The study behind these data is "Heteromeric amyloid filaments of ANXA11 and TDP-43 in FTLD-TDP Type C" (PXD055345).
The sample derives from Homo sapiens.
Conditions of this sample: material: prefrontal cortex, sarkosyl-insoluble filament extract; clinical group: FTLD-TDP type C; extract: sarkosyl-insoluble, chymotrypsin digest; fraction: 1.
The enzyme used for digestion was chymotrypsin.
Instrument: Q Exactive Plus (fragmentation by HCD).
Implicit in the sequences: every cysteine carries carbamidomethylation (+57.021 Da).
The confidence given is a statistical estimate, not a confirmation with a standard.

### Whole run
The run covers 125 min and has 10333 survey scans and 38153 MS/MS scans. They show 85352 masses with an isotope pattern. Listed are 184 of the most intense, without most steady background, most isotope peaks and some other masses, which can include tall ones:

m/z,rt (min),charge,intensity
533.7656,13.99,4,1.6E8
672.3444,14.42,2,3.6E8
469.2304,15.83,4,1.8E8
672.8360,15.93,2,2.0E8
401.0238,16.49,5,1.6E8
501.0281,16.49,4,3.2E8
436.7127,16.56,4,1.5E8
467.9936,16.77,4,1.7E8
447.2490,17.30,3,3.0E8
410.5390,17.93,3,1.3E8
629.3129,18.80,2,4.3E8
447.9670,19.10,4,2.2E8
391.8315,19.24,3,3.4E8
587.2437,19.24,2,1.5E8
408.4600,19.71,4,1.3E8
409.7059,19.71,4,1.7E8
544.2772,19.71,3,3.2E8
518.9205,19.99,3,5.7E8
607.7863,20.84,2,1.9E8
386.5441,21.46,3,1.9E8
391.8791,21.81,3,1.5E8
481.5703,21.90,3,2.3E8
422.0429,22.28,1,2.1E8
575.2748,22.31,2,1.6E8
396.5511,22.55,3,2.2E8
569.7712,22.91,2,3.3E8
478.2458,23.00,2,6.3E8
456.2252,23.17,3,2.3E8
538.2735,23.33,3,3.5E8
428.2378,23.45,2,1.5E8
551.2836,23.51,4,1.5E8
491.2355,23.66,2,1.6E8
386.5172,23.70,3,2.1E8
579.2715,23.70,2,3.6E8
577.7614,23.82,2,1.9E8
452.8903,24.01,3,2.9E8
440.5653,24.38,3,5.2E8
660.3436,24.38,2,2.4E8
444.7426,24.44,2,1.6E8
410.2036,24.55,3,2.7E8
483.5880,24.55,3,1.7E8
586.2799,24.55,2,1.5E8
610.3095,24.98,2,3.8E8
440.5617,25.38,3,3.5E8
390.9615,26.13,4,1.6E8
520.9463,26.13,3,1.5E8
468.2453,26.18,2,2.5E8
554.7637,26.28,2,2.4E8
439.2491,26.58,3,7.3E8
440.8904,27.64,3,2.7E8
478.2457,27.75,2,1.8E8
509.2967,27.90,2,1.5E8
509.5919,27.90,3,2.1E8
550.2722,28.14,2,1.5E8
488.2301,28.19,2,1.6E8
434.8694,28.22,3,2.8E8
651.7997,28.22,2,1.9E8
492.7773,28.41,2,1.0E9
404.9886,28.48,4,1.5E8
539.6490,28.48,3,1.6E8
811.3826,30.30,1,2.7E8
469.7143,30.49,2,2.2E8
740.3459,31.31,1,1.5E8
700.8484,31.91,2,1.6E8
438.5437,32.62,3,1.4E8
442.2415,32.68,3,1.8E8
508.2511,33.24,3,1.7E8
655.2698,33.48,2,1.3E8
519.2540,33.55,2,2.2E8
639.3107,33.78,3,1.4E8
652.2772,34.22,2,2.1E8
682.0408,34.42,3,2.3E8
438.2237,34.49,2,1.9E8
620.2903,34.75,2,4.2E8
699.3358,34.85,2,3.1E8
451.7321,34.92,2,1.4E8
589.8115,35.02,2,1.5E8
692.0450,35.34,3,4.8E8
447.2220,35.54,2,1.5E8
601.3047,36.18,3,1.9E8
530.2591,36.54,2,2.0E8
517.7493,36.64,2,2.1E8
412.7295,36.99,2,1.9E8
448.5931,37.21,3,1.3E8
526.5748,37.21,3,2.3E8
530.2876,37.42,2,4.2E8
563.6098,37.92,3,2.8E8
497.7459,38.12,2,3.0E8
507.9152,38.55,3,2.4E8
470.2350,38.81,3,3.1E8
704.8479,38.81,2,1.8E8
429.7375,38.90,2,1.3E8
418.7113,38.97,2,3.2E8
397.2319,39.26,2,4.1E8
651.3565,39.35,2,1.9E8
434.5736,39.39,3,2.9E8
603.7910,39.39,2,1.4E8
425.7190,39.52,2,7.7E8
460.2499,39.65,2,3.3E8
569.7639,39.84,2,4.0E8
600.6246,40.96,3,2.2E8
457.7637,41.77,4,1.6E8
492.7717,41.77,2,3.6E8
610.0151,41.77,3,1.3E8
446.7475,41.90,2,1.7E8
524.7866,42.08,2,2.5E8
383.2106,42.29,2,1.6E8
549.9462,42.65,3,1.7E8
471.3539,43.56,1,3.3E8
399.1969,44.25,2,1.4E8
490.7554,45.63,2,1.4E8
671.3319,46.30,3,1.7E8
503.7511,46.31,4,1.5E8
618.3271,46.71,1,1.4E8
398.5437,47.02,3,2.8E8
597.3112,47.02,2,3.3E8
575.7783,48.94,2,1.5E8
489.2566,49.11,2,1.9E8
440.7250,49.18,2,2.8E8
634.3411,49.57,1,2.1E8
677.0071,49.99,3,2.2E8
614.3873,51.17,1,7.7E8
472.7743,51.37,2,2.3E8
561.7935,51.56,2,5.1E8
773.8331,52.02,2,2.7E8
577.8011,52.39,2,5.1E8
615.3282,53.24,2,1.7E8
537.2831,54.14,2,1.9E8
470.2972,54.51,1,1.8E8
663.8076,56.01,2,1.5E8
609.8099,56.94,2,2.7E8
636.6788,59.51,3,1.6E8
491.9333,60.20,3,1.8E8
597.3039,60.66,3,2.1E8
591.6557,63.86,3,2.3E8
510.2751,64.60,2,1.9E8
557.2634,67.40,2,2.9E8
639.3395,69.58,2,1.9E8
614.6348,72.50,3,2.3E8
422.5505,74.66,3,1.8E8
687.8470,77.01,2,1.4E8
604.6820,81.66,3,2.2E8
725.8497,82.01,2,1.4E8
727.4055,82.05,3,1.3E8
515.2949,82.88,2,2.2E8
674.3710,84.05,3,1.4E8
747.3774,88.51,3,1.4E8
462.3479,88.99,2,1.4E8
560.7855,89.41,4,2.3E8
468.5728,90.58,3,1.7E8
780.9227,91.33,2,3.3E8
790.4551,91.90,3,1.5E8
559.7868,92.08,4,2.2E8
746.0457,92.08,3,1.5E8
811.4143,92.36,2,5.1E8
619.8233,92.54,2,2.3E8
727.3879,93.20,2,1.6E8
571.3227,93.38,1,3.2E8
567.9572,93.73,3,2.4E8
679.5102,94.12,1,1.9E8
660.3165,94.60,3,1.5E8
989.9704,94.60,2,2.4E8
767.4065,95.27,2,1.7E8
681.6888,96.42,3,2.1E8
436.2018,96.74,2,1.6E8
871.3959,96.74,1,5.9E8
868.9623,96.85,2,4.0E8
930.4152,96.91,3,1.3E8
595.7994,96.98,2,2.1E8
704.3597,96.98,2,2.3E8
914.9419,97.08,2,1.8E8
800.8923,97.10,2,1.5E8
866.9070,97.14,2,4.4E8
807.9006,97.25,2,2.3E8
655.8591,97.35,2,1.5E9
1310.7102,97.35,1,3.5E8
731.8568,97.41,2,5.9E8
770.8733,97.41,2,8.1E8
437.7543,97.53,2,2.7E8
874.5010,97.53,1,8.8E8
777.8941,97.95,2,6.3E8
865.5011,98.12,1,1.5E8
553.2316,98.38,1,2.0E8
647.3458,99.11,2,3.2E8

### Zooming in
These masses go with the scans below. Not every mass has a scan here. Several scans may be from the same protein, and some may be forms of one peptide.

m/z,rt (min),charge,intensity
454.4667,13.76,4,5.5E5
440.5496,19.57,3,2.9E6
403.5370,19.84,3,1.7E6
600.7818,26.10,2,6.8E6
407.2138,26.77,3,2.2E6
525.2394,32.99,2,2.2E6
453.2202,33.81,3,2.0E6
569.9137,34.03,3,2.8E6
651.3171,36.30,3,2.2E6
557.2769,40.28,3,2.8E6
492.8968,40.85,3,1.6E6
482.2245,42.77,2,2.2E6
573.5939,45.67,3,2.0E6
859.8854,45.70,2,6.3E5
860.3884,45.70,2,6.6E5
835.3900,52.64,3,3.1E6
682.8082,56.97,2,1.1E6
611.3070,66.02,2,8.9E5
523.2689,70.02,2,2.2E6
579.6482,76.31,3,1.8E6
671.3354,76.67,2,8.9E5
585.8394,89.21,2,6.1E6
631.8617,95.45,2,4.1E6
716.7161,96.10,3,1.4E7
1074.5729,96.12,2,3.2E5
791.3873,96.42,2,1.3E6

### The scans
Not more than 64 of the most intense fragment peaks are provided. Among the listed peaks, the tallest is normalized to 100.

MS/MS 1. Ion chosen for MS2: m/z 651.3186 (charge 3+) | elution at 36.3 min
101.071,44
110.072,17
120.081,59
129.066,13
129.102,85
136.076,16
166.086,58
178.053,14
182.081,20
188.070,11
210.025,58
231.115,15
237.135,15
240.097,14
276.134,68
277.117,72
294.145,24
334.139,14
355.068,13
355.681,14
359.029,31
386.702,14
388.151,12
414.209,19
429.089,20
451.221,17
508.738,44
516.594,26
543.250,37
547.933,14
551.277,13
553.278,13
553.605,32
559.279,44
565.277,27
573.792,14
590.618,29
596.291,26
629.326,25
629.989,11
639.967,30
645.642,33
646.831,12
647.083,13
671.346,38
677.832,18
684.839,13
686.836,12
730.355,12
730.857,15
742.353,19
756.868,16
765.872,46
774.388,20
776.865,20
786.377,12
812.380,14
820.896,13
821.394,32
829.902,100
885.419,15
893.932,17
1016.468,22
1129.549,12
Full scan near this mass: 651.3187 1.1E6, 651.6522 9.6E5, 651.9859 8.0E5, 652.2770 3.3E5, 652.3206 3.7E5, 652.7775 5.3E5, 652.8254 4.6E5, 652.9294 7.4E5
Assigned peaks: 829.90 is b15++, 277.12 is y2-NH3+, 276.13 is y2-H2O+, 120.08 is Imm-F, 166.09 is y1+, 765.87 is b14++, 508.74 is b9++, 101.07 is Imm-Q, 671.35 is b6+, 543.25 is b5+, 645.64 is precursor-NH3+++, 821.39 is b15-NH3++, 565.28 is b10++, 629.33 is b11++, 294.15 is y2+, 1016.47 is b9+, 414.21 is b4+, 677.83 is b12-H2O++, 451.22 is b8++, 893.93 is b16++, 756.87 is b14-H2O++, 730.86 is b13++ iso1, 885.42 is b16-NH3++, 386.70 is b7++, 820.90 is b15-H2O++, 686.84 is b12++, 730.36 is b13++, 1129.55 is b10+
Peptide call: GRAEEKTEDLKN[Deamidated]SAQQF [98%]
Source protein: Syntaxin-binding protein 6 (STXBP6, Q8NFX7)

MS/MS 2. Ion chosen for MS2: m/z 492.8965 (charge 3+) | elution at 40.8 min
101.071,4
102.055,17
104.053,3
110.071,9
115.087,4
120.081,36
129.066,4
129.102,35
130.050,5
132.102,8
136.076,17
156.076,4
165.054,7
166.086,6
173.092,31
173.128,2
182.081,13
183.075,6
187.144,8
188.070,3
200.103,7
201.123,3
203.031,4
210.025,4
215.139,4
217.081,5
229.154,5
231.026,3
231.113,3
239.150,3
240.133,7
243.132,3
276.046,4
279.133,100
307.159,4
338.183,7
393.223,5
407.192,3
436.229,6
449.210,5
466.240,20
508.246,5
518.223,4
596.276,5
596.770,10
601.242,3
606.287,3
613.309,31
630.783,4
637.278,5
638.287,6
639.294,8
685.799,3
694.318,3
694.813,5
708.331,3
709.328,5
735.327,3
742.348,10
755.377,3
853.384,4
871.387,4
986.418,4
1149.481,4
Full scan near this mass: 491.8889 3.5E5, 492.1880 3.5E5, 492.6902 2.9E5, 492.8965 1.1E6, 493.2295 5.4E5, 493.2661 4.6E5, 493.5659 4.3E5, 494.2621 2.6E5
Assigned peaks: 120.08 is Imm-F, 613.31 is y4+, 466.24 is y3+, 136.08 is Imm-Y, 102.06 is Imm-E, 182.08 is y1+, 742.35 is y5+, 639.29 is y9++, 338.18 is y2+, 200.10 is b2+, 183.08 is b2-NH3+, 596.28 is y4-NH3+, 449.21 is y3-NH3+, 694.81 is y10-NH3++, 101.07 is Imm-Q, 986.42 is y7+, 1149.48 is y8+, 853.38 is y6-H2O+, 871.39 is y6+, 630.78 is y9-NH3++, 307.16 is y4++, 694.32 is y10-H2O++, 735.33 is b6+, 606.29 is b5+, 407.19 is int. KYD
Peptide call: AQKYDEEFQRY [99%]
Source protein: Exportin-2 (CSE1L, P55060)

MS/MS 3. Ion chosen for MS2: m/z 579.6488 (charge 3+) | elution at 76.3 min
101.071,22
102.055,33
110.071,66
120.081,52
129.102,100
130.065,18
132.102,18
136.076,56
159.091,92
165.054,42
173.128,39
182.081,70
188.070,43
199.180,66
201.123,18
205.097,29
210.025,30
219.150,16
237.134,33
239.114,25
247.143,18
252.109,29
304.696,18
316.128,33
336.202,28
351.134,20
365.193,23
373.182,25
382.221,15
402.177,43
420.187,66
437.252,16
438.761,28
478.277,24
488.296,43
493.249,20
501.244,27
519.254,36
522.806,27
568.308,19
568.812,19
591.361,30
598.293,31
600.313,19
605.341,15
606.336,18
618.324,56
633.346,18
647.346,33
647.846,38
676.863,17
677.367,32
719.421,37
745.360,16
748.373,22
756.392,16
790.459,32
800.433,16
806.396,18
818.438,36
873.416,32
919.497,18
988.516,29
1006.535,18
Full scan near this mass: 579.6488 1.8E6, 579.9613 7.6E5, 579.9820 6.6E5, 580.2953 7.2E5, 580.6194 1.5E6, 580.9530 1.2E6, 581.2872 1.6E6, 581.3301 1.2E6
Assigned peaks: 182.08 is y1+, 110.07 is Imm-H, 199.18 is a2+, 420.19 is y3+, 136.08 is Imm-Y, 618.32 is y5+, 402.18 is y3-H2O+, 719.42 is b6+, 818.44 is y7+, 519.25 is y4+, 102.06 is Imm-E, 790.46 is b7+, 591.36 is b5+, 988.52 is b9-H2O+, 336.20 is int. VVH, 501.24 is y4-H2O+, 478.28 is b4+, 365.19 is int. INH, 101.07 is Imm-Q, 493.25 is int. NHLQ, 600.31 is y5-H2O+, 1006.54 is b9+, 919.50 is b8+, 800.43 is y7-H2O+, 437.25 is int. VVHT
Peptide call: LINHLQAESIVVHTY [99%]
Source protein: Exportin-2 (CSE1L, P55060)
Probable second peptide in the scan: TRDPQFQKLQQWY, 3+, precursor 579.96. Ions: 373.18 is b3+, 598.29 is b5+, 745.36 is b6+, 873.42 is b7+

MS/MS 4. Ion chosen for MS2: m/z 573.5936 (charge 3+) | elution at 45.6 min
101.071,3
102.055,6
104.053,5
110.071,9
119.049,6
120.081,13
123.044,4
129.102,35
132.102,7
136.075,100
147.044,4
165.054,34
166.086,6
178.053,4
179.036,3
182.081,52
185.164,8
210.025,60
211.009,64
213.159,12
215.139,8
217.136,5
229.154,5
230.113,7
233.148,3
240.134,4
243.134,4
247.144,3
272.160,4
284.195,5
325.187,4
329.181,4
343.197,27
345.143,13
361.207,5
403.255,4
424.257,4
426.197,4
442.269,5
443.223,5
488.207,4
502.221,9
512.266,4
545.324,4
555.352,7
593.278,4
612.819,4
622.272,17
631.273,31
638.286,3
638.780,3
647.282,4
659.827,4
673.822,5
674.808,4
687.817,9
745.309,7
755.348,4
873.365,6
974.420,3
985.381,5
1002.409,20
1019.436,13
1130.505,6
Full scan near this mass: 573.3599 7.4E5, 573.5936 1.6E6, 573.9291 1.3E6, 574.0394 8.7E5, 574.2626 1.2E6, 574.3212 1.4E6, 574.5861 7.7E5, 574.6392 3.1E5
Assigned peaks: 136.08 is Imm-Y, 182.08 is y1+, 1002.41 is b8+, 622.27 is b10-H2O++, 345.14 is y2+, 687.82 is b11++, 502.22 is b4+, 745.31 is b6+, 873.37 is b7+, 102.06 is Imm-E, 1130.51 is b9+, 985.38 is b8-NH3+, 104.05 is Imm-M, 974.42 is a8+, 101.07 is Imm-Q
Peptide call: RSEEENQEKMIYY [99%]
Source protein: Serine/threonine-protein kinase BRSK1 (BRSK1, Q8TDC3)

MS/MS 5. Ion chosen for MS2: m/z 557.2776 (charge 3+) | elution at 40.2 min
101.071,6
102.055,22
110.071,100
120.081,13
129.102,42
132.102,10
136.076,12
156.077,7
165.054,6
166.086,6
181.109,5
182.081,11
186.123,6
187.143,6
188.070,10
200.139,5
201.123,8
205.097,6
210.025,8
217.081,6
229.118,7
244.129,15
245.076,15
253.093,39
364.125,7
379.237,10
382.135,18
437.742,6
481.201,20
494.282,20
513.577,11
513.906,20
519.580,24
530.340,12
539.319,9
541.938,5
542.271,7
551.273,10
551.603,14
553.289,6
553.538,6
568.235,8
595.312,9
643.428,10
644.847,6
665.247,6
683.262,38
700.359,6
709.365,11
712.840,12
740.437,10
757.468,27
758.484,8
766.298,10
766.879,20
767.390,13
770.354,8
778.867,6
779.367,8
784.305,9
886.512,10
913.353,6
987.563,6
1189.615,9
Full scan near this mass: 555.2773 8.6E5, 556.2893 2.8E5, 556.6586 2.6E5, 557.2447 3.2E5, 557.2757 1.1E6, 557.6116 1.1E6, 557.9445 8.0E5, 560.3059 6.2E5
Assigned peaks: 110.07 is Imm-H, 253.09 is b2+, 683.26 is b6+, 757.47 is y6+, 102.06 is Imm-E, 494.28 is y8++, 481.20 is b4+, 766.88 is y13++, 382.14 is b3+, 245.08 is int. DE, 551.60 is precursor-NH3+++, 712.84 is b12++, 530.34 is y4+, 709.37 is y12++, 379.24 is y6++, 886.51 is y7+, 132.10 is y1+, 766.30 is b7-H2O+, 551.27 is precursor-H2O+++, 740.44 is y6-NH3+, 643.43 is y5+, 595.31 is y10++, 784.31 is b7+, 1189.62 is y10+, 568.24 is b5+, 229.12 is y2-NH3+, 364.13 is b3-H2O+, 217.08 is int. DT, 644.85 is y11++, 665.25 is b6-H2O+, 700.36 is y12-H2O++, 987.56 is y8+, 913.35 is b8+
Peptide call: HDEVSDTENIRKNL [99%]
Source protein: Ras-specific guanine nucleotide-releasing factor 2 (RASGRF2, O14827)

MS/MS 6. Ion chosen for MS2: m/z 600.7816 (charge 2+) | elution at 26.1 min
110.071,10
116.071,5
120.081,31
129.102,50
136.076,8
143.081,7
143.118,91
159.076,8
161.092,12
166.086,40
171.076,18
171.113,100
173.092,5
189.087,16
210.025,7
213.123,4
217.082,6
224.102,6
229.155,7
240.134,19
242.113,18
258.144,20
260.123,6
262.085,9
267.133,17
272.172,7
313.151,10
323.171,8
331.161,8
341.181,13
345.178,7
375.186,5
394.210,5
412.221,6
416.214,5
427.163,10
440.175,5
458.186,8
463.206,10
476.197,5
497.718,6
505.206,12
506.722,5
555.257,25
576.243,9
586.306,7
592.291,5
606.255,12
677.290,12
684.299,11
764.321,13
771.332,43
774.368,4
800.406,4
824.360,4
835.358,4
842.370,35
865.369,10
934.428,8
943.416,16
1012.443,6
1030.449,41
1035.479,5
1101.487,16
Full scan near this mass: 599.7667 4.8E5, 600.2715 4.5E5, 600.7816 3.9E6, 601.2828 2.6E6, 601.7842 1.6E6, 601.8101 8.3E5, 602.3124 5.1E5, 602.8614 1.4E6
Assigned peaks: 171.11 is b2+, 143.12 is a2+, 771.33 is y6+, 1030.45 is y9+, 166.09 is y1+, 842.37 is y7+, 120.08 is Imm-F, 555.26 is y4+, 258.14 is b3+, 240.13 is b3-H2O+, 242.11 is int. AST-H2O, 171.08 is int. ST-H2O, 267.13 is y2+, 1101.49 is y10+, 943.42 is y8+, 189.09 is int. ST, 341.18 is b4-H2O+, 505.21 is int. SEKC, 161.09 is int. ST-CO, 684.30 is y5+, 427.16 is y3+, 463.21 is y8-H2O++, 262.09 is int. CT, 159.08 is int. AS, 331.16 is int. ASTA, 934.43 is b9+, 345.18 is int. SEK, 260.12 is int. AST, 1012.44 is y9-H2O+, 217.08 is int. SE, 412.22 is b5-H2O+, 173.09 is int. TA, 1035.48 is b10+, 506.72 is y9-H2O++, 416.21 is int. ASEK, 824.36 is y7-H2O+
Peptide call: VASTASEKCTF [99%]
Source protein: Syntaxin-binding protein 6 (STXBP6, Q8NFX7)

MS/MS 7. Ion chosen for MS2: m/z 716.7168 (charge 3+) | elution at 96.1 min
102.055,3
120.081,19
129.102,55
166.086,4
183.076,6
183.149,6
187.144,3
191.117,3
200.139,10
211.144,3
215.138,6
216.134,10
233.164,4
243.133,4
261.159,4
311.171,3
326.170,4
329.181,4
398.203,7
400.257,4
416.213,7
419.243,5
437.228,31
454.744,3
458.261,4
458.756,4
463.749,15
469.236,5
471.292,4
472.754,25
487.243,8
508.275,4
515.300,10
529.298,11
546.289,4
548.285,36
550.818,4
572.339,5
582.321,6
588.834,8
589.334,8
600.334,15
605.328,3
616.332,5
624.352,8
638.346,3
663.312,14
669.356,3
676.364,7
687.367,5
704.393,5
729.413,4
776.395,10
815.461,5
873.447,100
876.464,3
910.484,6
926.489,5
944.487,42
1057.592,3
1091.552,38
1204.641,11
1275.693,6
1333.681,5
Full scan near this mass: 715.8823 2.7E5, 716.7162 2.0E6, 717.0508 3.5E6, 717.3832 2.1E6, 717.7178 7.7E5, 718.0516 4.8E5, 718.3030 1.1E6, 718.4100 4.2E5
Assigned peaks: 873.45 is y7+, 1091.55 is y9+, 548.29 is y4+, 437.23 is y7++, 472.75 is b9++, 120.08 is Imm-F, 600.33 is b6+, 463.75 is b9-H2O++, 663.31 is y5+, 529.30 is b10++, 200.14 is int. AK, 776.40 is y6+, 216.13 is int. KS, 416.21 is b4+, 398.20 is b4-H2O+, 582.32 is b6-H2O+, 183.15 is int. PL-CO, 183.08 is b2-H2O+, 1275.69 is b12+, 215.14 is int. EI-CO, 910.48 is y16++, 815.46 is b8+, 687.37 is b7+, 926.49 is b9-H2O+, 419.24 is y3+, 1333.68 is y11+, 572.34 is a6+, 469.24 is b5-H2O+, 326.17 is int. PLD, 329.18 is b3+, 400.26 is int. KSAI, 261.16 is int. IF, 233.16 is int. IF-CO, 458.26 is int. ISKE, 243.13 is int. EI, 669.36 is b7-H2O+, 1057.59 is b10+, 102.06 is a1+, 311.17 is b3-H2O+, 638.35 is b12++, 211.14 is int. PL
Peptide call: [Acetyl]-SAKSAISKEIFAPLDERML [99%]
Source protein: Syntaxin-binding protein 6 (STXBP6, Q8NFX7)

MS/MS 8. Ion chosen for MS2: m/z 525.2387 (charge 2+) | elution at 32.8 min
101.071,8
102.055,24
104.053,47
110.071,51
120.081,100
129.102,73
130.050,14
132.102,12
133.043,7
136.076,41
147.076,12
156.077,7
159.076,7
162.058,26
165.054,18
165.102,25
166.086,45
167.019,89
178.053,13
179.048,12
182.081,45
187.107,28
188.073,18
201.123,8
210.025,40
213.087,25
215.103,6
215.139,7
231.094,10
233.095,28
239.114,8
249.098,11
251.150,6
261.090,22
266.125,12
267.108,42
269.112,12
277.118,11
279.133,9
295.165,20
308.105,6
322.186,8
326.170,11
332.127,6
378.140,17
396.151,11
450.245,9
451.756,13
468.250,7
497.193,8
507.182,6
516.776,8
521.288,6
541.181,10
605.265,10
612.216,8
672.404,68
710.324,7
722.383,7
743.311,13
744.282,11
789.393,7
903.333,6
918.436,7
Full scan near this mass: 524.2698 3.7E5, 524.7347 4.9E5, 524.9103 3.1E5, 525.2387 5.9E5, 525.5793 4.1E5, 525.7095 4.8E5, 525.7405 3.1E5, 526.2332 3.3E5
Assigned peaks: 110.07 is Imm-H, 104.05 is Imm-M, 182.08 is y1+, 136.08 is Imm-Y, 233.10 is a2+, 102.06 is Imm-E, 261.09 is b2+, 269.11 is y2+, 605.27 is y5+, 450.25 is int. AIHQ, 322.19 is int. AIH, 101.07 is Imm-Q, 789.39 is y7+, 710.32 is b6+, 918.44 is y8+, 332.13 is b3+
Peptide call: MEAIHQASY [99%]
Source protein: Ras-specific guanine nucleotide-releasing factor 2 (RASGRF2, O14827)

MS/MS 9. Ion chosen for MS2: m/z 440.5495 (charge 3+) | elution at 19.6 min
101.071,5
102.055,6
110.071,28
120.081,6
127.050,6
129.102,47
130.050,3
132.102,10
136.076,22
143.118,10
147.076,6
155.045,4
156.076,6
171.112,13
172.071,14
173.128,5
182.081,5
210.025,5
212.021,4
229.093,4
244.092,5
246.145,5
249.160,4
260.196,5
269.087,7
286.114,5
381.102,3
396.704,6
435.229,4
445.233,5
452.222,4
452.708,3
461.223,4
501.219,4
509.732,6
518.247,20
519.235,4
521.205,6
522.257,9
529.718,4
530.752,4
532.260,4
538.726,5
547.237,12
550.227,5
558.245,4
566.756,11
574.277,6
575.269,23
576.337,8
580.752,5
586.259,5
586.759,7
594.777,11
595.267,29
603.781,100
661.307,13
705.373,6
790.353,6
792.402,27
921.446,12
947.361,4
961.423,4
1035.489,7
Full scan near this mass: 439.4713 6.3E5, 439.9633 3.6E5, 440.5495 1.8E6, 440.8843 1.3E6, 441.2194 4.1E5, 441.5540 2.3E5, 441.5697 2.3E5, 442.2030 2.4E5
Assigned peaks: 603.78 is y10++, 595.27 is y10-NH3++, 792.40 is y6+, 575.27 is y9++, 518.25 is y8++, 172.07 is int. GN, 171.11 is b2+, 921.45 is y7+, 566.76 is y9-NH3++, 594.78 is b10++, 143.12 is a2+, 132.10 is y1+, 586.76 is b10-NH3++ iso1, 1035.49 is y8+, 102.06 is Imm-E, 705.37 is y5+, 574.28 is int. ERCK, 396.70 is y6++, 509.73 is y8-NH3++, 244.09 is int. NE, 586.26 is b10-NH3++, 260.20 is y2+, 286.11 is int. GNN, 445.23 is int. RCK, 461.22 is y7++, 452.22 is y7-H2O++, 229.09 is int. NN, 452.71 is y7-NH3++
Peptide call: LGNNESERCKL [99%]
Source protein: Myotubularin-related protein 9 (MTMR9, Q96QG7)

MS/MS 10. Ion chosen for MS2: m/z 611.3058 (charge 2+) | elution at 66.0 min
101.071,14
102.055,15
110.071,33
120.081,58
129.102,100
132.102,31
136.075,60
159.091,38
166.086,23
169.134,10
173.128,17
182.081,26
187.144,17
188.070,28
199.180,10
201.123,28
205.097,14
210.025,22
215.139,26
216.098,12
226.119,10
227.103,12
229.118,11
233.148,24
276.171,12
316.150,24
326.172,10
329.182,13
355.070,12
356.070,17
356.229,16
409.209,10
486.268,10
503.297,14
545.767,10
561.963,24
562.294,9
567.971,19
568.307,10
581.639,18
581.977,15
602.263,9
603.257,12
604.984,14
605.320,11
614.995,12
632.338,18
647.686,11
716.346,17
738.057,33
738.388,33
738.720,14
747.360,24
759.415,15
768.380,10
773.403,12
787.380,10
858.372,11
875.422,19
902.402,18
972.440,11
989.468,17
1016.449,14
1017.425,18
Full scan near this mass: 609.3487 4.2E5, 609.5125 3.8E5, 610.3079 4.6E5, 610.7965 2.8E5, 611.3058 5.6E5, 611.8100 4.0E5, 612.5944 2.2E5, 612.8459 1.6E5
Assigned peaks: 120.08 is Imm-F, 132.10 is y1+, 215.14 is y2-H2O+, 233.15 is y2+, 747.36 is b6+, 875.42 is b7+, 632.34 is b5+, 989.47 is b8+, 356.23 is b3+, 102.06 is Imm-E, 503.30 is b4+, 101.07 is Imm-Q, 329.18 is y3-H2O+, 972.44 is b8-NH3+, 486.27 is b4-NH3+, 226.12 is b2-NH3+, 545.77 is b9++
Peptide call: KNLFEDQNTL [99%]
Source protein: Exportin-2 (CSE1L, P55060)

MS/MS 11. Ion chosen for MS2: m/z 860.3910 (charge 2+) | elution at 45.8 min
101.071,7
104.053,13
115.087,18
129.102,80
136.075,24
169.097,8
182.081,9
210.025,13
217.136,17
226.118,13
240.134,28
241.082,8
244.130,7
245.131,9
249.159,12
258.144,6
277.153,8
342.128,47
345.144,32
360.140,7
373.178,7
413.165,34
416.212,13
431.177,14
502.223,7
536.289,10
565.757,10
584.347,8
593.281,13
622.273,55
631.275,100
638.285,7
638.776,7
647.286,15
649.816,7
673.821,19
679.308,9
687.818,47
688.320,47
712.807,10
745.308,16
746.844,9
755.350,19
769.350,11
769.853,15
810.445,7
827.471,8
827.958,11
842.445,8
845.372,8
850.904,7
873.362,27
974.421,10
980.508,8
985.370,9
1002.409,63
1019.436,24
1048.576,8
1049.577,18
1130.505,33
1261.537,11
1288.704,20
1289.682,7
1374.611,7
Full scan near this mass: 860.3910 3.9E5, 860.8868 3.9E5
Assigned peaks: 631.28 is b5+, 1002.41 is b8+, 622.27 is b10-H2O++, 688.32 is b11++ iso1, 687.82 is b11++, 1130.51 is b9+, 345.14 is y2+, 240.13 is int. EK-H2O, 873.36 is b7+, 136.08 is Imm-Y, 217.14 is int. MI-CO, 745.31 is b6+, 769.85 is b12++ iso1, 104.05 is Imm-M, 249.16 is int. IY-CO, 1261.54 is b10+, 769.35 is b12++, 565.76 is b9++, 536.29 is int. KMIY, 974.42 is a8+, 679.31 is b11-NH3++, 245.13 is int. MI, 182.08 is y1+, 985.37 is b8-NH3+, 277.15 is int. IY, 845.37 is a7+, 101.07 is Imm-Q, 502.22 is b4+, 373.18 is b3+, 1374.61 is b11+, 258.14 is int. EK
Peptide call: RSEEENQEKMIYY picked at isotope +1 [99%]
Source protein: Serine/threonine-protein kinase BRSK1 (BRSK1, Q8TDC3)

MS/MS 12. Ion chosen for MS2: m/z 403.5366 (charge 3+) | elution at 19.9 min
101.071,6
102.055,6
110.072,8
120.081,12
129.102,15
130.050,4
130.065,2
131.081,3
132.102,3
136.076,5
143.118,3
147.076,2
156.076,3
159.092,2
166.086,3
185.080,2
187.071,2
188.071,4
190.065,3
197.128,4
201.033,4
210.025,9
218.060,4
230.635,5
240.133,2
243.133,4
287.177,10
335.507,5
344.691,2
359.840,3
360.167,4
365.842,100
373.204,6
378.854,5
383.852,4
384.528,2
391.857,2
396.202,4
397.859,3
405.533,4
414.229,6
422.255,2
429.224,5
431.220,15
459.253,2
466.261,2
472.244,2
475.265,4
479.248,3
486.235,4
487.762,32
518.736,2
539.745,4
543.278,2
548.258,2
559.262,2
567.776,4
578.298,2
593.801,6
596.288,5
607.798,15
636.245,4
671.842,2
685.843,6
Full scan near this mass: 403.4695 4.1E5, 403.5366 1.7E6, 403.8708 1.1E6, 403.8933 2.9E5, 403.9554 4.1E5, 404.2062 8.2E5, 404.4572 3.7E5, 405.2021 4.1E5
Assigned peaks: 487.76 is y7-NH3++, 120.08 is Imm-F, 287.18 is y4++, 414.23 is y6-NH3++, 102.06 is Imm-E, 218.06 is b2+, 567.78 is y8-NH3++, 132.10 is y1+, 397.86 is precursor-NH3+++, 190.07 is a2+, 344.69 is y5++, 384.53 is y8+++
Peptide call: GCFRDRERL [99%]
Source protein: Serine/threonine-protein kinase BRSK1 (BRSK1, Q8TDC3)

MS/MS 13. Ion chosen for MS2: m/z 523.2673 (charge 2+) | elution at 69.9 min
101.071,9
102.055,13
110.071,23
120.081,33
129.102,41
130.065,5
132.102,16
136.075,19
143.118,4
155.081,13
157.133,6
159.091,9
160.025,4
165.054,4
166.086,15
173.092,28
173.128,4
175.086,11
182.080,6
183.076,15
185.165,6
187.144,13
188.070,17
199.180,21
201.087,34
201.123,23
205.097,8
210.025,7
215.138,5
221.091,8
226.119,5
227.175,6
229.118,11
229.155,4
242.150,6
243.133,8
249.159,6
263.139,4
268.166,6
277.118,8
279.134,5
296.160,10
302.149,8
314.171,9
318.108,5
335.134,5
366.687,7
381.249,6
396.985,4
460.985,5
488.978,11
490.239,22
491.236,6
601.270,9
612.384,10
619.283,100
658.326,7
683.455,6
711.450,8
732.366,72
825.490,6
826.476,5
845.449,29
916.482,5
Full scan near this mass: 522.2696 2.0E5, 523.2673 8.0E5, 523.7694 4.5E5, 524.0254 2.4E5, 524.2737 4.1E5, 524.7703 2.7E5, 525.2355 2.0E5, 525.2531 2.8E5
Assigned peaks: 619.28 is y4+, 732.37 is y5+, 201.09 is b2+, 845.45 is y6+, 173.09 is a2+, 490.24 is y3+, 199.18 is int. LI-CO, 183.08 is b2-H2O+, 102.06 is a1+, 296.16 is b3-H2O+, 601.27 is y4-H2O+, 159.09 is Imm-W, 314.17 is b3+, 243.13 is int. IE, 205.10 is y1+, 366.69 is y5++, 227.18 is int. LI, 215.14 is int. IE-CO, 916.48 is y7+
Peptide call: EALIEREW [99%]
Source protein: Myotubularin-related protein 9 (MTMR9, Q96QG7)

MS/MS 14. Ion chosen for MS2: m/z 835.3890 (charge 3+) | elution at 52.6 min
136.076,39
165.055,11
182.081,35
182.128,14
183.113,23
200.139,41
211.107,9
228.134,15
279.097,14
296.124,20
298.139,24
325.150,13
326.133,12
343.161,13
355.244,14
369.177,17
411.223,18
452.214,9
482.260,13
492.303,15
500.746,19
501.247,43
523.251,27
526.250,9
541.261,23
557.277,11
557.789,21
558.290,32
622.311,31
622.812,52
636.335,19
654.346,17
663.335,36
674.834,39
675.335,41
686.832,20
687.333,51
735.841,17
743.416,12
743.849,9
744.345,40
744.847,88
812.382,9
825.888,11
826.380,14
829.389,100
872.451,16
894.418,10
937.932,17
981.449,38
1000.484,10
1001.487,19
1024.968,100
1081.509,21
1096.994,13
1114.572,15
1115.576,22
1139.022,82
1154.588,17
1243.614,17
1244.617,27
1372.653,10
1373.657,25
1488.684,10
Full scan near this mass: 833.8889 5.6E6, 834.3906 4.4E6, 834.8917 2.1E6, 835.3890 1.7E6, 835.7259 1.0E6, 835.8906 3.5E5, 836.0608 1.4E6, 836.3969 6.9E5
Assigned peaks: 829.39 is precursor-H2O+++, 1024.97 is y21++, 1139.02 is y23++, 200.14 is a2+, 744.35 is y15-NH3++, 136.08 is Imm-Y, 981.45 is y20++, 182.08 is y1+, 523.25 is y6+, 1081.51 is y22++, 937.93 is y19++, 228.13 is b2+, 343.16 is b3+, 325.15 is b3-H2O+, 1096.99 is b23-NH3++, 326.13 is b3-NH3+, 894.42 is y18++, 526.25 is b5-NH3+, 743.85 is y15-H2O++, 211.11 is b2-NH3+
Peptide call: QVDISSSEGPEPSPRRDGSGGGGIY [90%]
Source protein: Serine/threonine-protein kinase BRSK1 (BRSK1, Q8TDC3)

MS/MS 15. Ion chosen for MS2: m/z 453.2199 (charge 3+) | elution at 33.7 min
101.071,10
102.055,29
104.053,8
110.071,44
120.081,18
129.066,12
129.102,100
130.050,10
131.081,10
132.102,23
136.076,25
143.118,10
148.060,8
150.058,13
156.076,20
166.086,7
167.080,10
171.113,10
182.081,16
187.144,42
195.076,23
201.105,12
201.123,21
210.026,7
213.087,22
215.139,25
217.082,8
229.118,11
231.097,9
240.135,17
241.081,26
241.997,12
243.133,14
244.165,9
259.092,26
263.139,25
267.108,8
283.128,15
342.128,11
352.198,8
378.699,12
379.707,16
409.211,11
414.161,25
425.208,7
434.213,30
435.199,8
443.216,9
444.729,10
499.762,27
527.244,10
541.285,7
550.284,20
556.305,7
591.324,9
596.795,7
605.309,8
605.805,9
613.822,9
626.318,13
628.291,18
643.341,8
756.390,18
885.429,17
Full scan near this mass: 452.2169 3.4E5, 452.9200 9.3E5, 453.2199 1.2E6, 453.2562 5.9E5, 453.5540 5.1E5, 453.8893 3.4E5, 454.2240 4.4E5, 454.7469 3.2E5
Assigned peaks: 110.07 is Imm-H, 434.21 is y7-H2O++, 102.06 is a1+, 499.76 is y8++, 241.08 is b2-H2O+, 259.09 is b2+, 414.16 is y3+, 550.28 is y9++, 628.29 is y5+, 756.39 is y6+, 885.43 is y7+, 378.70 is y6++, 342.13 is b3-H2O+, 527.24 is y4+, 130.05 is y1-H2O+, 443.22 is y7++, 605.81 is b10++, 231.10 is a2+, 352.20 is int. TIH, 148.06 is y1+, 596.80 is b10-H2O++, 541.29 is b9++
Peptide call: EETLEKTIHEE [99%]
Source protein: Complex I assembly factor TMEM126B, mitochondrial (TMEM126B, Q8IUX1)

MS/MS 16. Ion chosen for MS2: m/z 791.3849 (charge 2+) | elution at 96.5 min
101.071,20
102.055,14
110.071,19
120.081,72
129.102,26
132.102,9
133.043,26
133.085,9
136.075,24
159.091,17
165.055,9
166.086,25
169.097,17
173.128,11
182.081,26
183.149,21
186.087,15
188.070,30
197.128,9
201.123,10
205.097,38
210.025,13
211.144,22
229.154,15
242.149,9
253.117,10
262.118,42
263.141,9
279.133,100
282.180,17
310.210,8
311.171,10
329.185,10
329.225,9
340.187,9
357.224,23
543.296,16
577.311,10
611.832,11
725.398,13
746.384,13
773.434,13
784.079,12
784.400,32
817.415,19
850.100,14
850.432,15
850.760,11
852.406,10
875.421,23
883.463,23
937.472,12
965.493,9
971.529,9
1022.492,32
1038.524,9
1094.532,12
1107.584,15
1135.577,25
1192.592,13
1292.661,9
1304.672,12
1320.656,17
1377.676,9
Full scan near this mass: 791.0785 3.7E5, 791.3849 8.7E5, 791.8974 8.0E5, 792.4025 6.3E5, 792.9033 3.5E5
Assigned peaks: 120.08 is Imm-F, 262.12 is y2+, 205.10 is y1+, 1022.49 is b8+, 1135.58 is b9+, 136.08 is Imm-Y, 875.42 is b7+, 357.22 is b3+, 101.07 is Imm-Q, 159.09 is Imm-W, 1320.66 is b11+, 1107.58 is a9+, 102.06 is Imm-E, 746.38 is b6+, 1192.59 is b10+, 1292.66 is a11+, 1377.68 is b12+
Peptide call: RSIPYEEFLGQGW [99%]
Source protein: Ras-specific guanine nucleotide-releasing factor 2 (RASGRF2, O14827)

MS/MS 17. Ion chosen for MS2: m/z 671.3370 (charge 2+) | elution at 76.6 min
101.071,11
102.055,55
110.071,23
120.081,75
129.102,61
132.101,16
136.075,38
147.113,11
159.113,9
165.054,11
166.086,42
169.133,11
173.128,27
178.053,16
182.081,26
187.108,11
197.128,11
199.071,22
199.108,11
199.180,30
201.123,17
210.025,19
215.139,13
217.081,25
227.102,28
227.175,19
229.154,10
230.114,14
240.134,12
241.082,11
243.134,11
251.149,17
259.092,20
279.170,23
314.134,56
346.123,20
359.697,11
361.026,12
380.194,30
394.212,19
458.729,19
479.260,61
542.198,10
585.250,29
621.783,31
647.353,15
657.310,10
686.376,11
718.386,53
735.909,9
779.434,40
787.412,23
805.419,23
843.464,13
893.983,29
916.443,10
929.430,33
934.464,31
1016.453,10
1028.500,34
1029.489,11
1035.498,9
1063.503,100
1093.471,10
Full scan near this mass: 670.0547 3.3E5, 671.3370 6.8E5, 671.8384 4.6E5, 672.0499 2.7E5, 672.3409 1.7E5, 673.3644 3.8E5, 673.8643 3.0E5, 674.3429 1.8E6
Assigned peaks: 1063.50 is b10+, 120.08 is Imm-F, 479.26 is b4+, 102.06 is Imm-E, 718.39 is b7+, 166.09 is y1+, 934.46 is b9+, 380.19 is b3+, 585.25 is int. PAASEE, 787.41 is b8-H2O+, 279.17 is y2+, 110.07 is Imm-H, 805.42 is b8+, 346.12 is int. SEE, 394.21 is b8-H2O++, 458.73 is b9-H2O++, 251.15 is b2+, 647.35 is b6+, 230.11 is int. AAS, 240.13 is int. PAA, 359.70 is b7++, 916.44 is b9-H2O+
Peptide call: LHEVPAASEEIF [99%]
Source protein: Vacuolar protein sorting-associated protein 16 homolog (VPS16, Q9H269)

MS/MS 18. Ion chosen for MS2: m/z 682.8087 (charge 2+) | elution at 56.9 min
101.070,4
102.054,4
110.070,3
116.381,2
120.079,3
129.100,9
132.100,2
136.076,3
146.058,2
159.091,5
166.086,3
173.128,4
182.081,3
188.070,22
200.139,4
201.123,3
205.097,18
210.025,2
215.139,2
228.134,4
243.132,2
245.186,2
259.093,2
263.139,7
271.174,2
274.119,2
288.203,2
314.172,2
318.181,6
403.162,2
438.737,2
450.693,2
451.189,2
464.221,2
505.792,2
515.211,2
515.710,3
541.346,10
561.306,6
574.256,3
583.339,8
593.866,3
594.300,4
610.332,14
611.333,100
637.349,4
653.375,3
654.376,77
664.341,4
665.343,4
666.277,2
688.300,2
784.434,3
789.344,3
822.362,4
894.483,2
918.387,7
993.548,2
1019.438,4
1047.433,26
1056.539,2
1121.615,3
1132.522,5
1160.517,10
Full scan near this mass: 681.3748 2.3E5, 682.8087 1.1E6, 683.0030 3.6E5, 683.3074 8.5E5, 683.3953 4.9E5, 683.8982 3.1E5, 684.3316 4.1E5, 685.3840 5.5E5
Assigned peaks: 1047.43 is b9+, 205.10 is y1+, 1160.52 is b10+, 918.39 is b8+, 318.18 is y2+, 159.09 is Imm-W, 1132.52 is a10+, 101.07 is Imm-Q, 1019.44 is a9+, 102.05 is Imm-E, 515.71 is b9-NH3++, 574.26 is b5+, 789.34 is b7+, 515.21 is b9-H2O++, 451.19 is b8-NH3++, 688.30 is b6+, 450.69 is b8-H2O++
Peptide call: SSRQDNTEELW [95%]
Source protein: Myotubularin-related protein 9 (MTMR9, Q96QG7)

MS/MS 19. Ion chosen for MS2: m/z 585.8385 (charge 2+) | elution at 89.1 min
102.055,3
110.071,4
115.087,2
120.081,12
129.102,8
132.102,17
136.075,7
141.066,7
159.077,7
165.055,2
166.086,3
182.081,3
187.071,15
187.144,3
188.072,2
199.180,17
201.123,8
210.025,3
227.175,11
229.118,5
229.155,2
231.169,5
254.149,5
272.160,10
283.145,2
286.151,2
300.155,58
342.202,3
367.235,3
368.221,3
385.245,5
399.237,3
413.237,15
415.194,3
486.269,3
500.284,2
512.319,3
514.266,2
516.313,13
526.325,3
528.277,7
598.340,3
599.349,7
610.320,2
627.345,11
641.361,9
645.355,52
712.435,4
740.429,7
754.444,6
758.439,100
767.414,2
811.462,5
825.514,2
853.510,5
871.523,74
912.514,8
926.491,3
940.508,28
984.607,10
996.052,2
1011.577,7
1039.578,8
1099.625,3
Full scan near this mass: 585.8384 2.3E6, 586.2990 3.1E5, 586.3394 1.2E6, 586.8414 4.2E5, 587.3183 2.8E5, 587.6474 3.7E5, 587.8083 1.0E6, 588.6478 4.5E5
Assigned peaks: 758.44 is y6+, 871.52 is y7+, 300.16 is b3+, 645.36 is y5+, 940.51 is b8+, 132.10 is y1+, 199.18 is int. IL-CO, 413.24 is b4+, 187.07 is b2+, 516.31 is y4+, 227.18 is int. IL, 627.35 is y5-H2O+, 984.61 is y8+, 272.16 is a3+, 1039.58 is b9+, 201.12 is int. DI-CO, 912.51 is a8+, 1011.58 is a9+, 740.43 is y6-H2O+, 528.28 is int. IERE, 159.08 is a2+, 385.25 is a4+, 229.12 is int. DI, 231.17 is y2+, 853.51 is y7-H2O+, 811.46 is b7+, 399.24 is int. IER, 342.20 is y3-H2O+, 526.33 is b5+, 102.06 is Imm-E, 1099.63 is y9+, 415.19 is int. ERE, 512.32 is int. LIER, 286.15 is int. ER
Peptide call: ADILIEREVL [99%]
Source protein: Ras-specific guanine nucleotide-releasing factor 2 (RASGRF2, O14827)

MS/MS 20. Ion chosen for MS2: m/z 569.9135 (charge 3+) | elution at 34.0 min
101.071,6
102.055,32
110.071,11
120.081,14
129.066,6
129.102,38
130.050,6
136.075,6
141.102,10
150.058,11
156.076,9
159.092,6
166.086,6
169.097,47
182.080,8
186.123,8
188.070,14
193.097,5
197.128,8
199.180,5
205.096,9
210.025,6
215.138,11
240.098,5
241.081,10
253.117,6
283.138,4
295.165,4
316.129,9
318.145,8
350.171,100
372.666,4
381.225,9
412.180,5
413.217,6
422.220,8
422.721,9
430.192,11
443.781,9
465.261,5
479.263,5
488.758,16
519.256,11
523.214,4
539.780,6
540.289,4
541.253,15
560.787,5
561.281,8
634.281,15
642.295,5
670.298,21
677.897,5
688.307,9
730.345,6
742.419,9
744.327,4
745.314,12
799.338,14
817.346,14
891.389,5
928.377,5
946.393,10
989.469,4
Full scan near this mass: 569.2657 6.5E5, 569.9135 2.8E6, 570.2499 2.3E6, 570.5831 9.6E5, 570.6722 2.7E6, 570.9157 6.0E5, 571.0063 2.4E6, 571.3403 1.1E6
Assigned peaks: 102.06 is a1+, 670.30 is b5-H2O+, 634.28 is y5+, 541.25 is b4-H2O+, 817.35 is b6+, 799.34 is b6-H2O+, 745.31 is y6-NH3+, 519.26 is y4+, 430.19 is int. DGKE, 215.14 is a2+, 946.39 is b7+, 316.13 is y2-H2O+, 205.10 is y1+, 688.31 is b5+, 381.23 is b3-H2O+, 101.07 is Imm-Q, 159.09 is Imm-W, 928.38 is b7-H2O+, 891.39 is y7+, 372.67 is y6-H2O++, 744.33 is y6-H2O+
Peptide call: ELRCEEEQDGKEW [99%]
Source protein: Ras-specific guanine nucleotide-releasing factor 2 (RASGRF2, O14827)

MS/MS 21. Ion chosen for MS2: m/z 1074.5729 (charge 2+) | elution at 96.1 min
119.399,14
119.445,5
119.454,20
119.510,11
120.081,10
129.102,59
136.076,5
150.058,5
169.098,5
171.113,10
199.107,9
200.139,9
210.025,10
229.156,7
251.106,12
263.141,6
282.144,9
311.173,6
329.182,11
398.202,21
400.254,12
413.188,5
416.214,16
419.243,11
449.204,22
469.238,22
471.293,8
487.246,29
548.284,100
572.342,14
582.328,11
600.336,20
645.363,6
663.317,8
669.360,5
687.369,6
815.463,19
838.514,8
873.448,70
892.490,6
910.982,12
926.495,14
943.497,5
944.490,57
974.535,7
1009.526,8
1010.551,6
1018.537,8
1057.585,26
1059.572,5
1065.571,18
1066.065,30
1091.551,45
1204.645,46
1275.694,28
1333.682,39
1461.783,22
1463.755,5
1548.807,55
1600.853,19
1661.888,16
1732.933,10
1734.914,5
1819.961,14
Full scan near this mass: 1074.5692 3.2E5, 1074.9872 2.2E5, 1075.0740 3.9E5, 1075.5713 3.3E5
The same neutral mass as scan 7, at another charge and at about the same time. Recurring here: scan 7's b10+, b12+, y3+, y4+, y5+, y7+, y9+ and y11+.
Assigned peaks: 548.28 is y4+, 873.45 is y7+, 944.49 is b9+, 1548.81 is y13+, 1204.65 is b11+, 1091.55 is y9+, 1333.68 is y11+, 1066.07 is precursor-NH3++, 487.25 is b5+, 1275.69 is b12+, 1057.59 is b10+, 1461.78 is y12+, 469.24 is b5-H2O+, 398.20 is b4-H2O+, 600.34 is b6+, 815.46 is b8+, 1600.85 is b15+, 1065.57 is precursor-H2O++, 1661.89 is y14+, 416.21 is b4+, 926.50 is b9-H2O+, 572.34 is a6+, 1819.96 is y16+, 400.25 is int. KSAI, 582.33 is b6-H2O+, 419.24 is y3+, 329.18 is b3+, 120.08 is Imm-F, 1732.93 is y15+, 200.14 is int. AK, 663.32 is y5+, 974.54 is y17++, 311.17 is b3-H2O+, 687.37 is b7+, 263.14 is y2+, 669.36 is b7-H2O+, 943.50 is b17++, 169.10 is int. AP
Peptide call: [Acetyl]-SAKSAISKEIFAPLDERML [99%]
Source protein: Syntaxin-binding protein 6 (STXBP6, Q8NFX7)

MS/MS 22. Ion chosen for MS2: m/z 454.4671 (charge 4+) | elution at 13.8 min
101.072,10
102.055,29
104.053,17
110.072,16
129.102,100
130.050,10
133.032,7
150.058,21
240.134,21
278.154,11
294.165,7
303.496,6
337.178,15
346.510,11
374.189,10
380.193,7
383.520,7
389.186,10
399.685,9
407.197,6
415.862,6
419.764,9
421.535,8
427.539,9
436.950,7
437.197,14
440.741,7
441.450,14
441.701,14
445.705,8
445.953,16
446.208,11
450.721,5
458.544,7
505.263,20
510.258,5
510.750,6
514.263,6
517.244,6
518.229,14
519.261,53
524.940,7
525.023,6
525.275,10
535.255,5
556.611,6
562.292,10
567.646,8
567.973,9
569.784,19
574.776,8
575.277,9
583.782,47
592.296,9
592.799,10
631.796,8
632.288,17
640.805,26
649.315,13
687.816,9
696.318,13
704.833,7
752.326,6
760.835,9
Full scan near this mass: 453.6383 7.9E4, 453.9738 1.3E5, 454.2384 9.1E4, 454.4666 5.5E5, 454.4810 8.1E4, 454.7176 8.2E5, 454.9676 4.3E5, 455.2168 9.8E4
Assigned peaks: 519.26 is b8++, 583.78 is b9++, 102.06 is Imm-E, 640.81 is b10++, 150.06 is y1+, 104.05 is Imm-M, 632.29 is b10-NH3++, 110.07 is Imm-H, 518.23 is y4-NH3+, 696.32 is b11-NH3++, 278.15 is y2+, 346.51 is b8+++, 389.19 is y3-H2O+, 101.07 is Imm-Q, 427.54 is b10+++, 687.82 is y11-H2O++, 575.28 is b9-H2O++ iso1, 760.84 is b12-NH3++, 631.80 is b10-H2O++, 574.78 is b9-H2O++, 704.83 is b11++, 294.17 is b2+, 407.20 is y3+, 517.24 is y4-H2O+, 510.75 is b8-NH3++, 303.50 is b7+++, 510.26 is b8-H2O++, 535.26 is y4+
Peptide call: HRELRSEEENQEKM [99%]
Source protein: Serine/threonine-protein kinase BRSK1 (BRSK1, Q8TDC3)

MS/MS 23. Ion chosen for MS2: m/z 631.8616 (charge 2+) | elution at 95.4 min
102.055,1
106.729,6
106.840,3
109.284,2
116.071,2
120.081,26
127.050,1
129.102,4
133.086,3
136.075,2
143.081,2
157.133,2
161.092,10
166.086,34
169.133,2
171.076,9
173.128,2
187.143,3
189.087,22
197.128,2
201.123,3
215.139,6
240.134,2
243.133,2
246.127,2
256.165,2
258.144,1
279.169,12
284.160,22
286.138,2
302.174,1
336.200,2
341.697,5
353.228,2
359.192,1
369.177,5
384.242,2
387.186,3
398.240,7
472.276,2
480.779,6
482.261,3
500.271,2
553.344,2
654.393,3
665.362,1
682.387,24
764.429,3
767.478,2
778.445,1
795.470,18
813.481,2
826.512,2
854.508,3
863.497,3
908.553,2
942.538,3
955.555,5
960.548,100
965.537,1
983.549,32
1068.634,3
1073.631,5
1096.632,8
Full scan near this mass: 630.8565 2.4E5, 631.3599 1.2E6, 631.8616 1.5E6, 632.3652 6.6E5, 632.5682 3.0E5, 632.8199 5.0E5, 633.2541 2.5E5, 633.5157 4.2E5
Assigned peaks: 960.55 is y8+, 166.09 is y1+, 983.55 is b9+, 120.08 is Imm-F, 682.39 is int. PVRSLE, 284.16 is b3-H2O+, 189.09 is b2+, 279.17 is y2+, 161.09 is a2+, 171.08 is b2-H2O+, 1096.63 is b10+, 215.14 is int. LE-CO, 480.78 is y8++, 955.56 is a9+, 1073.63 is y9+, 854.51 is b8+, 654.39 is b6+, 863.50 is y7+, 764.43 is y6+, 201.12 is int. SI, 942.54 is y8-H2O+, 1068.63 is a10+, 173.13 is int. SI-CO, 553.34 is int. PVRSL, 197.13 is int. PV, 826.51 is a8+, 353.23 is int. PVR, 243.13 is int. LE, 169.13 is int. PV-CO, 302.17 is b3+, 965.54 is b9-H2O+, 102.06 is Imm-E
Peptide call: TSIPVRSLELF picked at isotope +1 [98%]
Source protein: Ras-specific guanine nucleotide-releasing factor 2 (RASGRF2, O14827)

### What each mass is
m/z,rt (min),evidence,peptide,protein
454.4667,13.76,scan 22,HRELRSEEENQEKM,BRSK1
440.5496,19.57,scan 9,LGNNESERCKL,MTMR9
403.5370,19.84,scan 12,GCFRDRERL,BRSK1
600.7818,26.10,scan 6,VASTASEKCTF,STXBP6
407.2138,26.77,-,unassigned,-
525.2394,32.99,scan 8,MEAIHQASY,RASGRF2
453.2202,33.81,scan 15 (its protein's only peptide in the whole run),EETLEKTIHEE,TMEM126B (rests on one peptide)
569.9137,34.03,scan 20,ELRCEEEQDGKEW,RASGRF2
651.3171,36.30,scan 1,GRAEEKTEDLKN[Deamidated]SAQQF,STXBP6
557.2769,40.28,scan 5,HDEVSDTENIRKNL,RASGRF2
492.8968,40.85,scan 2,AQKYDEEFQRY,CSE1L
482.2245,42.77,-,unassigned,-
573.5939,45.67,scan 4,RSEEENQEKMIYY,BRSK1
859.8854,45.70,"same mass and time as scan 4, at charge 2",RSEEENQEKMIYY,BRSK1
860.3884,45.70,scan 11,RSEEENQEKMIYY picked at isotope +1,BRSK1
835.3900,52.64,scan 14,QVDISSSEGPEPSPRRDGSGGGGIY,BRSK1
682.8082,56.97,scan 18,SSRQDNTEELW,MTMR9
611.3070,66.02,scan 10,KNLFEDQNTL,CSE1L
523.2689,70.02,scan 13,EALIEREW,MTMR9
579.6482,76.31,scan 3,LINHLQAESIVVHTY,CSE1L
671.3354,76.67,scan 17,LHEVPAASEEIF,VPS16
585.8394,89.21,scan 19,ADILIEREVL,RASGRF2
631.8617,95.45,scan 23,TSIPVRSLELF picked at isotope +1,RASGRF2
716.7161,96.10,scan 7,[Acetyl]-SAKSAISKEIFAPLDERML,STXBP6
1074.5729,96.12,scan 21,[Acetyl]-SAKSAISKEIFAPLDERML,STXBP6
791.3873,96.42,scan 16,RSIPYEEFLGQGW,RASGRF2

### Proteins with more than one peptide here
- Scans 1, 6, 7 and 21: 3 peptides of Syntaxin-binding protein 6 (STXBP6, Q8NFX7). These scans cover residues 2-20, 112-122 and 181-197 of its 210 residues.
- Scans 2, 3 and 10: 3 peptides of Exportin-2 (CSE1L, P55060). These scans cover residues 279-289, 331-340 and 507-521 of its 971 residues.
- Scans 4, 11, 12, 14 and 22: 4 peptides of Serine/threonine-protein kinase BRSK1 (BRSK1, Q8TDC3). These scans cover residues 327-352 and 664-688 of its 778 residues.
- Scans 5, 8, 16, 19, 20 and 23: 6 peptides of Ras-specific guanine nucleotide-releasing factor 2 (RASGRF2, O14827). These scans cover residues 112-143, 427-440, 691-701 and 1019-1031 of its 1237 residues.
- Scans 9, 13 and 18: 3 peptides of Myotubularin-related protein 9 (MTMR9, Q96QG7). These scans cover residues 39-49, 362-369 and 438-448 of its 549 residues.